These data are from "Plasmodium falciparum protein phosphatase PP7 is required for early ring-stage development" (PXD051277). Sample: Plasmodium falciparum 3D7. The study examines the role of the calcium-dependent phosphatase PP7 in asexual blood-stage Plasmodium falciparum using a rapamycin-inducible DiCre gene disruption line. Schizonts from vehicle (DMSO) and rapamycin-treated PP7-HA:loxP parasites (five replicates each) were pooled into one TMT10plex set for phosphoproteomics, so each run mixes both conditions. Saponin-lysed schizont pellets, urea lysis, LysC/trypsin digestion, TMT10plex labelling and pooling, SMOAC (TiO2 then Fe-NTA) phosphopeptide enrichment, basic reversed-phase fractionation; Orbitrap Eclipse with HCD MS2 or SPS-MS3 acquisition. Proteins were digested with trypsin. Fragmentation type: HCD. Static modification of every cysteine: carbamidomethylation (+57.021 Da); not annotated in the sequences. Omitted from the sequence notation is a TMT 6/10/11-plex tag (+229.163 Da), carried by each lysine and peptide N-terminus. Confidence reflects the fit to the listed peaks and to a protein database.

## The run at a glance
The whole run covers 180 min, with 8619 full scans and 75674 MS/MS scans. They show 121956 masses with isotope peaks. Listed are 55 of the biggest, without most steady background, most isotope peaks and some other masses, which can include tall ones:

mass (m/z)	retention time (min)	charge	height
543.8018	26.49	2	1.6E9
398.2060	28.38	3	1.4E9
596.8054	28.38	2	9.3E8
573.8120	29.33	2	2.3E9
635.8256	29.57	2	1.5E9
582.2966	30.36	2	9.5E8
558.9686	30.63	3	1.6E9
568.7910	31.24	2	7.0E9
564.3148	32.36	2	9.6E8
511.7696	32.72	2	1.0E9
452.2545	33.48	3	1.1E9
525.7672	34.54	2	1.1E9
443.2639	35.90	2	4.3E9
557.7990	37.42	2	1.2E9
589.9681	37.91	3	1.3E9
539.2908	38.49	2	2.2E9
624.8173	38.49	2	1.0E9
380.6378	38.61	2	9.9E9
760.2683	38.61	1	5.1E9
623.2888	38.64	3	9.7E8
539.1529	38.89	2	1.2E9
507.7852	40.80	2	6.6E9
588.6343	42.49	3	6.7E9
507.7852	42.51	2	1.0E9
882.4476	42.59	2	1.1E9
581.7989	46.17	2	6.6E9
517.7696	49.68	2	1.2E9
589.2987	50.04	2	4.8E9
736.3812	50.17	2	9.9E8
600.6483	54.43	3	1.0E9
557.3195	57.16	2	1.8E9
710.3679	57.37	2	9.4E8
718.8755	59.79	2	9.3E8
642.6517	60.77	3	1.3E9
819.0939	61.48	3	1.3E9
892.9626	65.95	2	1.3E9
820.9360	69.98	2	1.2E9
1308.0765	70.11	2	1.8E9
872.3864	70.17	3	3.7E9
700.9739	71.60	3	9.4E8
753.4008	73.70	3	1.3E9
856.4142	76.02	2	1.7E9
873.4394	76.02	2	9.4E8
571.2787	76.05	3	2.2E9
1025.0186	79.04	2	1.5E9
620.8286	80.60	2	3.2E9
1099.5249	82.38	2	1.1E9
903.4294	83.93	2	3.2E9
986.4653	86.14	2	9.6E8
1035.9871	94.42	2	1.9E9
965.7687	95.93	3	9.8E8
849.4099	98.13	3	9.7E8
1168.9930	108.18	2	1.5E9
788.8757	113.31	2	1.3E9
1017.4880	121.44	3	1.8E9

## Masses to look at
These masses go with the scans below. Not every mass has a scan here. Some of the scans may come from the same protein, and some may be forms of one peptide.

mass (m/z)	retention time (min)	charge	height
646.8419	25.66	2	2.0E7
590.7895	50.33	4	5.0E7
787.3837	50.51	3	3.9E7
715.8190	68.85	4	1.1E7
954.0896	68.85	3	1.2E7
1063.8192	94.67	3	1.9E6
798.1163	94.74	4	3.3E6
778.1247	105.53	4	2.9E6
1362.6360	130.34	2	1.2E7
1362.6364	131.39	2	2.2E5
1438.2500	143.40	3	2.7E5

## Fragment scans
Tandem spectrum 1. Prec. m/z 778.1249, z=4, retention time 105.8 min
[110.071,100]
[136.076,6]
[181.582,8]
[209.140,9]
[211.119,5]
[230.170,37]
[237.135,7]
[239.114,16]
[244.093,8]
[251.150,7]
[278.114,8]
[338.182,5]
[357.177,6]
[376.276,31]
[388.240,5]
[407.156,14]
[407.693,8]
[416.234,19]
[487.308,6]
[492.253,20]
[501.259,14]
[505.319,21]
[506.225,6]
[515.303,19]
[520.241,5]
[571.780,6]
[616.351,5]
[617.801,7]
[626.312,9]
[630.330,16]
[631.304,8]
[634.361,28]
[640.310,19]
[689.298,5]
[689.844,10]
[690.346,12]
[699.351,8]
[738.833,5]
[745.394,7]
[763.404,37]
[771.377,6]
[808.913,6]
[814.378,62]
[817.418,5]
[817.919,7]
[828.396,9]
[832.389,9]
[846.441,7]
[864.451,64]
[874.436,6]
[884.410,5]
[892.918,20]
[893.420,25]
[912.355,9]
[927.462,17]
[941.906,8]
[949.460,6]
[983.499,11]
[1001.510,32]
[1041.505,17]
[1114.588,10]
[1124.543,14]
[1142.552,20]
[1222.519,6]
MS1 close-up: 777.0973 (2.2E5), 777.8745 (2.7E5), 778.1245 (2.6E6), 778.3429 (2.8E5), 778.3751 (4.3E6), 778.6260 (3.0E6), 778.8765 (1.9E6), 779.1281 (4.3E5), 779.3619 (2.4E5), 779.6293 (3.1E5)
Labelled peaks: 376.276 is y1; 505.319 is y2; 634.361 is y3; 763.404 is y4; 864.451 is y5; 1001.510 is y6; 501.259 is y6^2; 1114.588 is y7; 817.418 is y11^2; 416.234 is b2; 515.303 is b3; 630.330 is b4; 912.355 is b6; 689.298 is b10^2; 738.833 is b11^2; 941.906 is b14^2; 616.351 is y3-H2O; 745.394 is y4-H2O; 846.441 is y5-H2O; 983.499 is y6-H2O; 492.253 is y6-H2O^2; 699.351 is b5-H3PO4; 814.378 is b6-H3PO4; 927.462 is b7-H3PO4; 1041.505 is b8-H3PO4; 1142.552 is b9-H3PO4; 1222.519 is b9-H2O; 640.310 is b10-H3PO4^2; 689.844 is b11-H3PO4^2; 771.377 is b12-H3PO4^2; 828.396 is b13-H3PO4^2; 892.918 is b14-H3PO4^2; 949.460 is b15-H3PO4^2; 388.240 is a2; 487.308 is a3; 209.140 is internal HV-CO; 211.119 is internal TH-CO; 237.135 is internal HV; 239.114 is internal TH; 244.093 is internal NE; 251.150 is internal IH; 278.114 is internal YN; 338.182 is internal THV; 357.177 is internal NEI; 407.156 is internal YNE; 506.225 is internal VYNE; 520.241 is internal YNEI; 110.071 is imm H; 136.076 is imm Y; 230.170 is intact tag; 690.346 is b11-H3PO4^2+i; 817.919 is y11^2+i; 893.420 is b14-H3PO4^2+i
Best match: GEVDS(+79.97)DINTHVYNEIIHTEEEK
Match confidence: 0.99
Alternatives: none
Source protein: Uncharacterized protein (PF3D7_1450500, Q8IKX1)

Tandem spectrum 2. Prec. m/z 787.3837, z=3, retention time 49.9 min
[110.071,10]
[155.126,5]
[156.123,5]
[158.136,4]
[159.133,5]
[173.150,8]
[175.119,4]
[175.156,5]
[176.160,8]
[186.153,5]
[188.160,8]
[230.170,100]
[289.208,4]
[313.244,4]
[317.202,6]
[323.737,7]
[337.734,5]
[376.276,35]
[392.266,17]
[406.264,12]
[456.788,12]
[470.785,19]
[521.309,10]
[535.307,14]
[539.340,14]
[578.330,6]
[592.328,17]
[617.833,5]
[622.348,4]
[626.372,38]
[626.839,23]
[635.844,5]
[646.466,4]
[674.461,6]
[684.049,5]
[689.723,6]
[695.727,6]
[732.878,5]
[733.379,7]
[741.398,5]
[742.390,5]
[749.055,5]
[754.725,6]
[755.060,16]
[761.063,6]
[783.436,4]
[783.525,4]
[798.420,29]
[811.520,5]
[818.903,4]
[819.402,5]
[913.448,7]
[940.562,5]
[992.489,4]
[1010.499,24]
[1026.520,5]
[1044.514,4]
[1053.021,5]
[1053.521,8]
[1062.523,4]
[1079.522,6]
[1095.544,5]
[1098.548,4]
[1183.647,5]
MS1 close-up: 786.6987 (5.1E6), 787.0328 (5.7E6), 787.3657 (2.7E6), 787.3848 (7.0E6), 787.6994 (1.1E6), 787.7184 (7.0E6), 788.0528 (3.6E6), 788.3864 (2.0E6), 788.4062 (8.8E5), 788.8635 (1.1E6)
Labelled peaks: 376.276 is y1; 539.340 is y2; 626.372 is y3; 741.398 is y4; 798.420 is y5; 913.448 is y6; 1010.499 is y7; 317.202 is b1; 674.461 is b2; 337.734 is b2^2; 811.520 is b3; 406.264 is b3^2; 940.562 is b4; 470.785 is b4^2; 535.307 is b5^2; 1183.647 is b6; 592.328 is b6^2; 992.489 is y7-H2O; 1079.522 is y8-H3PO4; 626.839 is b7-H3PO4^2; 732.878 is b9-H3PO4^2; 818.903 is b11-H3PO4^2; 289.208 is a1; 646.466 is a2; 783.525 is a3; 754.725 is prec-H3PO4^3; 110.071 is imm H; 230.170 is intact tag; 733.379 is b9-H3PO4^2+i; 819.402 is b11-H3PO4^2+i
Best match: SKHEENS(+79.97)PDGDSYK
Match confidence: 0.99
Alternatives: none
Source protein: non-specific serine/threonine protein kinase (PF3D7_1114700, Q8IIL5)

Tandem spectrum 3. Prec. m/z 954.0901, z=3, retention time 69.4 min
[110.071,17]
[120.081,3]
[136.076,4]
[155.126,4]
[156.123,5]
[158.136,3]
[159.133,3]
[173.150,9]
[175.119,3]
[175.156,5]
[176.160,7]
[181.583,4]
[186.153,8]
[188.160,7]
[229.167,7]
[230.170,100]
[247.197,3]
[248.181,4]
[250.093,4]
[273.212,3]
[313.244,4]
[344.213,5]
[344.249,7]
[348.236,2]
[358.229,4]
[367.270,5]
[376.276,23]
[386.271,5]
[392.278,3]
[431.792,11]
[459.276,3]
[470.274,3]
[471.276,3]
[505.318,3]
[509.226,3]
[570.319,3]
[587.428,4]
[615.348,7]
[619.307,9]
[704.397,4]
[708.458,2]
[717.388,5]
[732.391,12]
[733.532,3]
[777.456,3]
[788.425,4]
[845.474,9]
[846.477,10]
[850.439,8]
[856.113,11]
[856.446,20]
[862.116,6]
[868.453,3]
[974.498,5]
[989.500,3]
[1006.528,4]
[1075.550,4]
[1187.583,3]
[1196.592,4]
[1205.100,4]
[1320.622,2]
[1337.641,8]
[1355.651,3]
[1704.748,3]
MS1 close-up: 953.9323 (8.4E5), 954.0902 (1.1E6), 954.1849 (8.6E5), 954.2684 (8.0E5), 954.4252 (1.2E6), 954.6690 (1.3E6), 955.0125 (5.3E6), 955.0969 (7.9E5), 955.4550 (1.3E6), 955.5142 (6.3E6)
Labelled peaks: 376.276 is y1; 733.532 is y2; 367.270 is y2^2; 431.792 is y3^2; 386.271 is b1; 1006.528 is b7; 570.319 is b3-NH3; 717.388 is b4-NH3; 788.425 is b5-NH3; 989.500 is b7-NH3; 1075.550 is b8-H3PO4; 1337.641 is b10-H3PO4; 120.081 is imm F; 230.170 is intact tag
Best match: RNSFASNS(+79.97)FDS(+79.97)S(+79.97)NDEKK
Match confidence: 0.80
Alternatives: none
Source protein: non-specific serine/threonine protein kinase (PF3D7_1114700, Q8IIL5), if the peptide is right

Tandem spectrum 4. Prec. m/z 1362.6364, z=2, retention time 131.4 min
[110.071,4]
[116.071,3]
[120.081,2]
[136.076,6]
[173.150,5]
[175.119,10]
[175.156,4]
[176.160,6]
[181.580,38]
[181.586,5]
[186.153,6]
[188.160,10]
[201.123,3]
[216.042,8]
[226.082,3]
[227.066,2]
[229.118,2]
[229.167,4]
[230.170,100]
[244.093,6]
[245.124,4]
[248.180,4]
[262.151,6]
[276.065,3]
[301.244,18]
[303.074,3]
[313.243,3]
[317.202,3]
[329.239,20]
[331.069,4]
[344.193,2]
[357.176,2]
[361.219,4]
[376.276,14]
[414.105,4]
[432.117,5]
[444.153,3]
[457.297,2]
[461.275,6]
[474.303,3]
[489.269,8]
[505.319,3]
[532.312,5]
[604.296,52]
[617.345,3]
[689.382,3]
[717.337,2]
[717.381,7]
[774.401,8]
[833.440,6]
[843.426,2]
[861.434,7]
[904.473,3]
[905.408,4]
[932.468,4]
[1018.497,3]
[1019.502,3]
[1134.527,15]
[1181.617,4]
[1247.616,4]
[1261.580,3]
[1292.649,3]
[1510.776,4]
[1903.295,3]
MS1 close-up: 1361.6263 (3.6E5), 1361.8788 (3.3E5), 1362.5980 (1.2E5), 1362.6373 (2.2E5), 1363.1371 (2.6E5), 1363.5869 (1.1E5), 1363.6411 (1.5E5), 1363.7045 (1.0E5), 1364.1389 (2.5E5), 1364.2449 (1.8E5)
Labelled peaks: 175.119 is y1; 262.151 is y2; 361.219 is y3; 474.303 is y4; 717.337 is y5; 905.408 is y7; 1018.497 is y8; 1261.580 is y10; 329.239 is b1; 489.269 is b2; 604.296 is b3; 717.381 is b4; 774.401 is b5; 861.434 is b6; 932.468 is b7; 1019.502 is b8; 1134.527 is b9; 1247.616 is b10; 245.124 is y2-NH3; 344.193 is y3-NH3; 843.426 is b6-H2O; 301.244 is a1; 461.275 is a2; 689.382 is a4; 833.440 is a6; 904.473 is a7; 201.123 is internal IS; 226.082 is internal EN-H2O; 229.118 is internal DL; 244.093 is internal EN; 276.065 is internal CD; 303.074 is internal SY(+79.97)-CO; 331.069 is internal SY(+79.97); 357.176 is internal NEI; 414.105 is internal TSY(+79.97)-H2O; 432.117 is internal TSY(+79.97); 444.153 is internal SY(+79.97)L; 136.076 is imm Y; 216.042 is imm Y(ph); 230.170 is intact tag
Best match: VCDLGSASDISENEITSY(+79.97)LVSR
Match confidence: 0.55
Alternatives: VCDLGSASDISENEITS(+79.97)YLVSR (0.25); VCDLGSASDISENEIT(+79.97)SYLVSR (0.15)
Source protein: non-specific serine/threonine protein kinase (PF3D7_1114700, Q8IIL5)

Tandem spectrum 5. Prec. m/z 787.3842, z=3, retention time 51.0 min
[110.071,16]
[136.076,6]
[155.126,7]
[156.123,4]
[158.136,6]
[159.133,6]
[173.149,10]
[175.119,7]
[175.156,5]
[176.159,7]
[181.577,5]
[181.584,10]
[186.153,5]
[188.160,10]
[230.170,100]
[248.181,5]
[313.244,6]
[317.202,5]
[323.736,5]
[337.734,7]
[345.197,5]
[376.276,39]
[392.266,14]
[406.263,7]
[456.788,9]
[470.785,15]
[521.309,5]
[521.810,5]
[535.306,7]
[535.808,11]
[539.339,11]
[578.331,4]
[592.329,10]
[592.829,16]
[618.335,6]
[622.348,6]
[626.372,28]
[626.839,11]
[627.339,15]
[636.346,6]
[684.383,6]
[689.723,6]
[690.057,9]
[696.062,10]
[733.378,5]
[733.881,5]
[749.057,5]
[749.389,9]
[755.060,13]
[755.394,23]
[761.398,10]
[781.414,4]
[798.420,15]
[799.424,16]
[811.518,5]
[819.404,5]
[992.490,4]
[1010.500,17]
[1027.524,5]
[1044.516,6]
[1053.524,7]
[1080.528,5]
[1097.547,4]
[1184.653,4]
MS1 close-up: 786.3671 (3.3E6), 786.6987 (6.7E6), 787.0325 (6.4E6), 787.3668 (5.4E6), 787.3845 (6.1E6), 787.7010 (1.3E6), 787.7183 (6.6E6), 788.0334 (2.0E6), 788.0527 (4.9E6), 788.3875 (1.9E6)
The same precursor as scan 2. The peaks in common include that scan's b4^2, b5^2, b6^2, y1, y2, y3, y5 and y7.
Labelled peaks: 376.276 is y1; 539.339 is y2; 626.372 is y3; 798.420 is y5; 1010.500 is y7; 317.202 is b1; 337.734 is b2^2; 811.518 is b3; 406.263 is b3^2; 470.785 is b4^2; 535.306 is b5^2; 592.329 is b6^2; 992.490 is y7-H2O; 626.839 is b7-H3PO4^2; 110.071 is imm H; 136.076 is imm Y; 230.170 is intact tag; 627.339 is b7-H3PO4^2+i
Best match: SKHEENS(+79.97)PDGDSYK
Match confidence: 0.99
Alternatives: none
Source protein: non-specific serine/threonine protein kinase (PF3D7_1114700, Q8IIL5)

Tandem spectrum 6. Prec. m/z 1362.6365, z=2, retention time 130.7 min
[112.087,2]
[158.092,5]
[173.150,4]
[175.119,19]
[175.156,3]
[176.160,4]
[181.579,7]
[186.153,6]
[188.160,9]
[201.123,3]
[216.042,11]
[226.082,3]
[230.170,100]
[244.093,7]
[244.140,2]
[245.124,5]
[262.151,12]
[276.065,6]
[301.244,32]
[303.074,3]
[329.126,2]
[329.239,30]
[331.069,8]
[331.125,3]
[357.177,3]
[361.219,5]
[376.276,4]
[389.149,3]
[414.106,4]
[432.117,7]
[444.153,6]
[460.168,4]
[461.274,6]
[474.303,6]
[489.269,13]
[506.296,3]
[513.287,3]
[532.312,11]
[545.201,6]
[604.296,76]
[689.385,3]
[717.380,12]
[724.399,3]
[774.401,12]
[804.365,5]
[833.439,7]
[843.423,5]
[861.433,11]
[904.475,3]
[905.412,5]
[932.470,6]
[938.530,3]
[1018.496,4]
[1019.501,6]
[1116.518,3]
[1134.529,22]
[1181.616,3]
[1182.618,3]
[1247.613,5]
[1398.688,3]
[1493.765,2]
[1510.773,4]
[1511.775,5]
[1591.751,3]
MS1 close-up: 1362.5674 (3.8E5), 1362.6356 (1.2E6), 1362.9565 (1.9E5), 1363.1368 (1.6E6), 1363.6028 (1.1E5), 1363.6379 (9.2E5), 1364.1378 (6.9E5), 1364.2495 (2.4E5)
Labelled peaks: 175.119 is y1; 262.151 is y2; 361.219 is y3; 474.303 is y4; 724.399 is y6; 938.530 is y8; 1181.616 is y10; 329.239 is b1; 489.269 is b2; 604.296 is b3; 717.380 is b4; 774.401 is b5; 861.433 is b6; 932.470 is b7; 1019.501 is b8; 1134.529 is b9; 1247.613 is b10; 158.092 is y1-NH3; 244.140 is y2-H2O; 245.124 is y2-NH3; 843.423 is b6-H2O; 1116.518 is b9-H2O; 301.244 is a1; 461.274 is a2; 689.385 is a4; 833.439 is a6; 904.475 is a7; 226.082 is internal EN-H2O; 244.093 is internal EN; 276.065 is internal CD; 357.177 is internal NEI; 389.149 is internal CDL; 112.087 is imm R-NH3; 230.170 is intact tag; 1182.618 is y10+i
Best match: VCDLGSASDIS(+79.97)ENEITSYLVSR
Match confidence: 0.60
Alternatives: VCDLGSASDISENEITSY(+79.97)LVSR (0.25); VCDLGSASDISENEIT(+79.97)SYLVSR (0.05)
Source protein: non-specific serine/threonine protein kinase (PF3D7_1114700, Q8IIL5)

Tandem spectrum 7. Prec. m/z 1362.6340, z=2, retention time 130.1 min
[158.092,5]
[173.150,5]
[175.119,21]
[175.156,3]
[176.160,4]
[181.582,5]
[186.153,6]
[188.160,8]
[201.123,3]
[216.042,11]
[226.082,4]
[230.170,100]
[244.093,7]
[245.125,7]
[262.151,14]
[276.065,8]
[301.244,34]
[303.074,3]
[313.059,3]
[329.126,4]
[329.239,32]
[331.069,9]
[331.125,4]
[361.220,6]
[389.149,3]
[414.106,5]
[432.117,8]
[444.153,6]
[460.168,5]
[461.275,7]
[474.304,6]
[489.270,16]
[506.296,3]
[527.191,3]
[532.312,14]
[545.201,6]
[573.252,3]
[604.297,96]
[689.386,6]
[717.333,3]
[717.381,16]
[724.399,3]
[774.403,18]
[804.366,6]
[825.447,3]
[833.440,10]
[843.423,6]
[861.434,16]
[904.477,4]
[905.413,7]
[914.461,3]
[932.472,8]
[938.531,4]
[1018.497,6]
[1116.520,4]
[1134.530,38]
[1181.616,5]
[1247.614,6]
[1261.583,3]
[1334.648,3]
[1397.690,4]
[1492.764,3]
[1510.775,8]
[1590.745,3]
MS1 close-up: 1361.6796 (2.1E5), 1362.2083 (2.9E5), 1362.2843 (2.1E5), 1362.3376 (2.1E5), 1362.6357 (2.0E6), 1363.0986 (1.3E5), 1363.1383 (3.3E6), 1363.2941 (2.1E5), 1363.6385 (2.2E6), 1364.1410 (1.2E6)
Labelled peaks: 175.119 is y1; 262.151 is y2; 361.220 is y3; 474.304 is y4; 717.333 is y5; 804.366 is y6; 905.413 is y7; 1018.497 is y8; 1261.583 is y10; 1590.745 is y13; 329.239 is b1; 489.270 is b2; 604.297 is b3; 717.381 is b4; 774.403 is b5; 861.434 is b6; 932.472 is b7; 1134.530 is b9; 1247.614 is b10; 1334.648 is b11; 158.092 is y1-NH3; 245.125 is y2-NH3; 843.423 is b6-H2O; 914.461 is b7-H2O; 1116.520 is b9-H2O; 301.244 is a1; 461.275 is a2; 689.386 is a4; 833.440 is a6; 904.477 is a7; 201.123 is internal IS; 226.082 is internal EN-H2O; 244.093 is internal EN; 276.065 is internal CD; 303.074 is internal SY(+79.97)-CO; 313.059 is internal SY(+79.97)-H2O; 331.069 is internal SY(+79.97); 331.125 is internal SEN; 389.149 is internal CDL; 414.106 is internal TSY(+79.97)-H2O; 432.117 is internal TSY(+79.97); 444.153 is internal SY(+79.97)L; 460.168 is internal SENE; 545.201 is internal ITSY(+79.97); 216.042 is imm Y(ph); 230.170 is intact tag
Best match: VCDLGSASDISENEITSY(+79.97)LVSR
Match confidence: 0.70
Alternatives: VCDLGSASDIS(+79.97)ENEITSYLVSR (0.15); VCDLGSASDISENEIT(+79.97)SYLVSR (0.05)
Source protein: non-specific serine/threonine protein kinase (PF3D7_1114700, Q8IIL5)

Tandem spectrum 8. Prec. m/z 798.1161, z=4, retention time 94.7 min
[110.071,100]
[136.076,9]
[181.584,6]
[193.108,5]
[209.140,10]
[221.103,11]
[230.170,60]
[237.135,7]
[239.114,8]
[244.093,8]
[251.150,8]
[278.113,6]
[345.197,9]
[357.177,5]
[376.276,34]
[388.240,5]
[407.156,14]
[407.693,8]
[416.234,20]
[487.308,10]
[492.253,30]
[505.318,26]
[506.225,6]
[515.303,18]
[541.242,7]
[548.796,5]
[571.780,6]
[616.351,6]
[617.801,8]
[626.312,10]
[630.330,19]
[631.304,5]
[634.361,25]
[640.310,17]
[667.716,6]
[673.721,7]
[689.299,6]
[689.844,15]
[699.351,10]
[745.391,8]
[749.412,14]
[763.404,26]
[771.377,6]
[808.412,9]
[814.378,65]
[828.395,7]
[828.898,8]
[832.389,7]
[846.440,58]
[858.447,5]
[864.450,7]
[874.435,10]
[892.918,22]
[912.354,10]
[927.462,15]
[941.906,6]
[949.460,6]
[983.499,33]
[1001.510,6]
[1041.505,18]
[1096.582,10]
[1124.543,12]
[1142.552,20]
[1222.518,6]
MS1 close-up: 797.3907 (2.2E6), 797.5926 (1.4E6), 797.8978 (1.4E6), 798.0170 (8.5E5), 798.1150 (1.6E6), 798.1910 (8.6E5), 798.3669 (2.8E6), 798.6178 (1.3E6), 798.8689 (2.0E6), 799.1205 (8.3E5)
Compared with scan 1, this peptide measures about 79.96 Da heavier. Recurring here: that scan's b4, b6, b10^2, b14^2, y1, y2, y3 and y4. Shifted by that mass, divided by the ion's charge: scan 1's y6^2 to 541.242.
Labelled peaks: 376.276 is y1; 505.318 is y2; 634.361 is y3; 763.404 is y4; 541.242 is y6^2; 416.234 is b2; 515.303 is b3; 630.330 is b4; 912.354 is b6; 689.299 is b10^2; 941.906 is b14^2; 616.351 is y3-H2O; 745.391 is y4-H2O; 846.440 is y5-H3PO4; 983.499 is y6-H3PO4; 492.253 is y6-H3PO4^2; 1096.582 is y7-H3PO4; 548.796 is y7-H3PO4^2; 808.412 is y11-H3PO4^2; 699.351 is b5-H3PO4; 814.378 is b6-H3PO4; 927.462 is b7-H3PO4; 1041.505 is b8-H3PO4; 1142.552 is b9-H3PO4; 1222.518 is b9-H2O; 640.310 is b10-H3PO4^2; 689.844 is b11-H3PO4^2; 771.377 is b12-H3PO4^2; 828.395 is b13-H3PO4^2; 892.918 is b14-H3PO4^2; 949.460 is b15-H3PO4^2; 388.240 is a2; 487.308 is a3; 209.140 is internal HV-CO; 221.103 is internal TH-H2O; 237.135 is internal HV; 239.114 is internal TH; 244.093 is internal NE; 251.150 is internal IH; 278.113 is internal YN; 357.177 is internal NEI; 407.156 is internal YNE; 506.225 is internal VYNE; 110.071 is imm H; 136.076 is imm Y; 230.170 is intact tag; 828.898 is b13-H3PO4^2+i
Best match: GEVDS(+79.97)DINTHVYNEIIHT(+79.97)EEEK
Match confidence: 0.99
Alternatives: none
Source protein: Uncharacterized protein (PF3D7_1450500, Q8IKX1)

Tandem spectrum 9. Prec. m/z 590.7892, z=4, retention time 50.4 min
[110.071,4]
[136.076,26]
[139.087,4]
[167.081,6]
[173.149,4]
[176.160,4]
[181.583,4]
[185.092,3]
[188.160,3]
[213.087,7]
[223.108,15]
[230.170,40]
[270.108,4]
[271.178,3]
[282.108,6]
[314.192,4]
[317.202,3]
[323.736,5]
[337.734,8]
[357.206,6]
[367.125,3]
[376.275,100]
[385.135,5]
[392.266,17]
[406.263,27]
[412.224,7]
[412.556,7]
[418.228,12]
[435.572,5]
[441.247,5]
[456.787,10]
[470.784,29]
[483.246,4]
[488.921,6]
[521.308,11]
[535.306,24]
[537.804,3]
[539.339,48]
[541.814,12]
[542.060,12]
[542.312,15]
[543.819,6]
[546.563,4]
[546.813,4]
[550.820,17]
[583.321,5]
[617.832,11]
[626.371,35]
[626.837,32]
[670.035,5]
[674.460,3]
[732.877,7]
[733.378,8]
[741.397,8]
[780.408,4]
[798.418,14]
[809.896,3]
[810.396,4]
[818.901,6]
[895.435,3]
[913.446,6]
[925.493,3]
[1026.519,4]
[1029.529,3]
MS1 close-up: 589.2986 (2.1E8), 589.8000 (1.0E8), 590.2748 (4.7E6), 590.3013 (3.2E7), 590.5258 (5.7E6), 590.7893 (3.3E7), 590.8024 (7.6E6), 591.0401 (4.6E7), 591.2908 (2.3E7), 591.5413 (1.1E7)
Same neutral mass as scan 2, at another charge. Shared peaks include that scan's b4^2, b5^2, y1, y2, y3, y4, y5 and y6.
Labelled peaks: 376.275 is y1; 539.339 is y2; 626.371 is y3; 741.397 is y4; 798.418 is y5; 913.446 is y6; 317.202 is b1; 674.460 is b2; 337.734 is b2^2; 406.263 is b3^2; 271.178 is b3^3; 470.784 is b4^2; 314.192 is b4^3; 535.306 is b5^2; 357.206 is b5^3; 780.408 is y5-H2O; 895.435 is y6-H2O; 583.321 is b6-H2O^2; 626.837 is b7-H3PO4^2; 732.877 is b9-H3PO4^2; 818.901 is b11-H3PO4^2; 185.092 is internal PD-CO; 213.087 is internal PD; 270.108 is internal PDG; 385.135 is internal PDGD; 110.071 is imm H; 136.076 is imm Y; 230.170 is intact tag; 733.378 is b9-H3PO4^2+i
Best match: SKHEENS(+79.97)PDGDSYK
Match confidence: 0.99
Alternatives: none
Source protein: non-specific serine/threonine protein kinase (PF3D7_1114700, Q8IIL5)

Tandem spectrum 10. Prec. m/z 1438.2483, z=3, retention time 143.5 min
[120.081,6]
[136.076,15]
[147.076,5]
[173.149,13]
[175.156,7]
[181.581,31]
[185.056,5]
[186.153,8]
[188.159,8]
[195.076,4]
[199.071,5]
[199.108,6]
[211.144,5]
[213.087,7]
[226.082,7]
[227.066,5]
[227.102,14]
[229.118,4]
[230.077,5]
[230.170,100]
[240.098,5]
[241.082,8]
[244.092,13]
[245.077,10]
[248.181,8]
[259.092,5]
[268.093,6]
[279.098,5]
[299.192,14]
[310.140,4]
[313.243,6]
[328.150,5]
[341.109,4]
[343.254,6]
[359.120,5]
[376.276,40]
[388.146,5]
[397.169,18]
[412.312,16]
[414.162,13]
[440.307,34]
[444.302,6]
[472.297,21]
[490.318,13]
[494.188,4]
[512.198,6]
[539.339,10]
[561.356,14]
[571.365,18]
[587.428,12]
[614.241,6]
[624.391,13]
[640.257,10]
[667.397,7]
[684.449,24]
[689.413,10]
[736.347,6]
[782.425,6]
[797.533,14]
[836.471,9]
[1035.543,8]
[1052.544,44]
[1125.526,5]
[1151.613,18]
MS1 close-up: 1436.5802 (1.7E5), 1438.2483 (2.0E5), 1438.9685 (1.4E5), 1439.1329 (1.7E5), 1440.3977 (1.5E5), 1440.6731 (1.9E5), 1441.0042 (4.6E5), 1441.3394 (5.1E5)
Labelled peaks: 376.276 is y1; 490.318 is y2; 561.356 is y3; 689.413 is y4; 1035.543 is y7; 397.169 is b1; 736.347 is b4; 1125.526 is b8-H3PO4; 120.081 is imm F; 136.076 is imm Y; 230.170 is intact tag
Best match: S(+79.97)PLENEEDEMQEEYDEDNDDFDMFSCVQANK via the M+2 peak
Match confidence: 0.85
Alternatives: none
Source protein: non-specific serine/threonine protein kinase (PF3D7_1114700, Q8IIL5)

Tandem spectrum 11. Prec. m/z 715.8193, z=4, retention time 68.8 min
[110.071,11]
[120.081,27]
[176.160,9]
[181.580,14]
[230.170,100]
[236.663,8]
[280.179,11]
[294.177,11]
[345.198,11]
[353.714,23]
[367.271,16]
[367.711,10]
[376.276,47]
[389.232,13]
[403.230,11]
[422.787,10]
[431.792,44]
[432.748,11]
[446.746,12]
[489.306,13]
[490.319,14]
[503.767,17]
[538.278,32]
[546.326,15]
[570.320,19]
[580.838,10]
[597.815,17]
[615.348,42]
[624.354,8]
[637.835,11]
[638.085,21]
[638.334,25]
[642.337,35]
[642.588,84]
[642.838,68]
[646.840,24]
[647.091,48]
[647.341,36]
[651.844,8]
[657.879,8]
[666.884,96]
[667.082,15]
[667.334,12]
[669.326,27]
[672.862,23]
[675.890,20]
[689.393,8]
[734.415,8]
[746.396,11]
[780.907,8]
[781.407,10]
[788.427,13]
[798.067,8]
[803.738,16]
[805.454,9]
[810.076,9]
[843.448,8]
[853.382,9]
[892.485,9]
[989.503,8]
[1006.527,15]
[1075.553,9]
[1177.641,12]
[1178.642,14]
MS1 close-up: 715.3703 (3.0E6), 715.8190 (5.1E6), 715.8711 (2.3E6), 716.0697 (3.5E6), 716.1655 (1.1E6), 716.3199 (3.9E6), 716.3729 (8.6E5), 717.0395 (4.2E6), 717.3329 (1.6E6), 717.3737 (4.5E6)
Labelled peaks: 376.276 is y1; 367.271 is y2^2; 431.792 is y3^2; 489.306 is y4^2; 546.326 is y5^2; 294.177 is b3^2; 734.415 is b4; 367.711 is b4^2; 805.454 is b5; 403.230 is b5^2; 892.485 is b6; 446.746 is b6^2; 1006.527 is b7; 503.767 is b7^2; 422.787 is y3-H2O^2; 580.838 is y6-H3PO4^2; 570.320 is b3-NH3; 788.427 is b5-NH3; 989.503 is b7-NH3; 1075.553 is b8-H3PO4; 538.278 is b8-H3PO4^2; 669.326 is b10-H3PO4^2; 120.081 is imm F; 230.170 is intact tag
Best match: RNSFASNS(+79.97)FDS(+79.97)S(+79.97)NDEKK
Match confidence: 0.99
Alternatives: none
Source protein: non-specific serine/threonine protein kinase (PF3D7_1114700, Q8IIL5)

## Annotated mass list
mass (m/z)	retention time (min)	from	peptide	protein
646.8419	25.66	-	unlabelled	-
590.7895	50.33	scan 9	SKHEENS(+79.97)PDGDSYK	non-specific serine/threonine protein kinase (Q8IIL5)
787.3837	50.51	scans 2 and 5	SKHEENS(+79.97)PDGDSYK	non-specific serine/threonine protein kinase (Q8IIL5)
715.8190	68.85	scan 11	RNSFASNS(+79.97)FDS(+79.97)S(+79.97)NDEKK	non-specific serine/threonine protein kinase (Q8IIL5)
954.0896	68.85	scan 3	RNSFASNS(+79.97)FDS(+79.97)S(+79.97)NDEKK (uncertain)	non-specific serine/threonine protein kinase (Q8IIL5), if the peptide is right
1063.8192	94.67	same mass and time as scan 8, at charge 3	GEVDS(+79.97)DINTHVYNEIIHT(+79.97)EEEK	Uncharacterized protein (Q8IKX1)
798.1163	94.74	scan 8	GEVDS(+79.97)DINTHVYNEIIHT(+79.97)EEEK	Uncharacterized protein (Q8IKX1)
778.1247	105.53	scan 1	GEVDS(+79.97)DINTHVYNEIIHTEEEK	Uncharacterized protein (Q8IKX1)
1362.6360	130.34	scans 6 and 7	VCDLGSASDISENEITSY(+79.97)LVSR (site uncertain)	non-specific serine/threonine protein kinase (Q8IIL5)
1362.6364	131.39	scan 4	VCDLGSASDISENEITSY(+79.97)LVSR (site uncertain)	non-specific serine/threonine protein kinase (Q8IIL5)
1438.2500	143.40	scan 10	S(+79.97)PLENEEDEMQEEYDEDNDDFDMFSCVQANK via the M+2 peak	non-specific serine/threonine protein kinase (Q8IIL5)

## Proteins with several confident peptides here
- Scans 2, 4, 5, 6, 7, 9, 10 and 11: 4 peptides of non-specific serine/threonine protein kinase (PF3D7_1114700, Q8IIL5). These scans cover residues 6-22, 32-45, 290-320 and 509-530 of its 699 residues. Scan 3 may belong here too.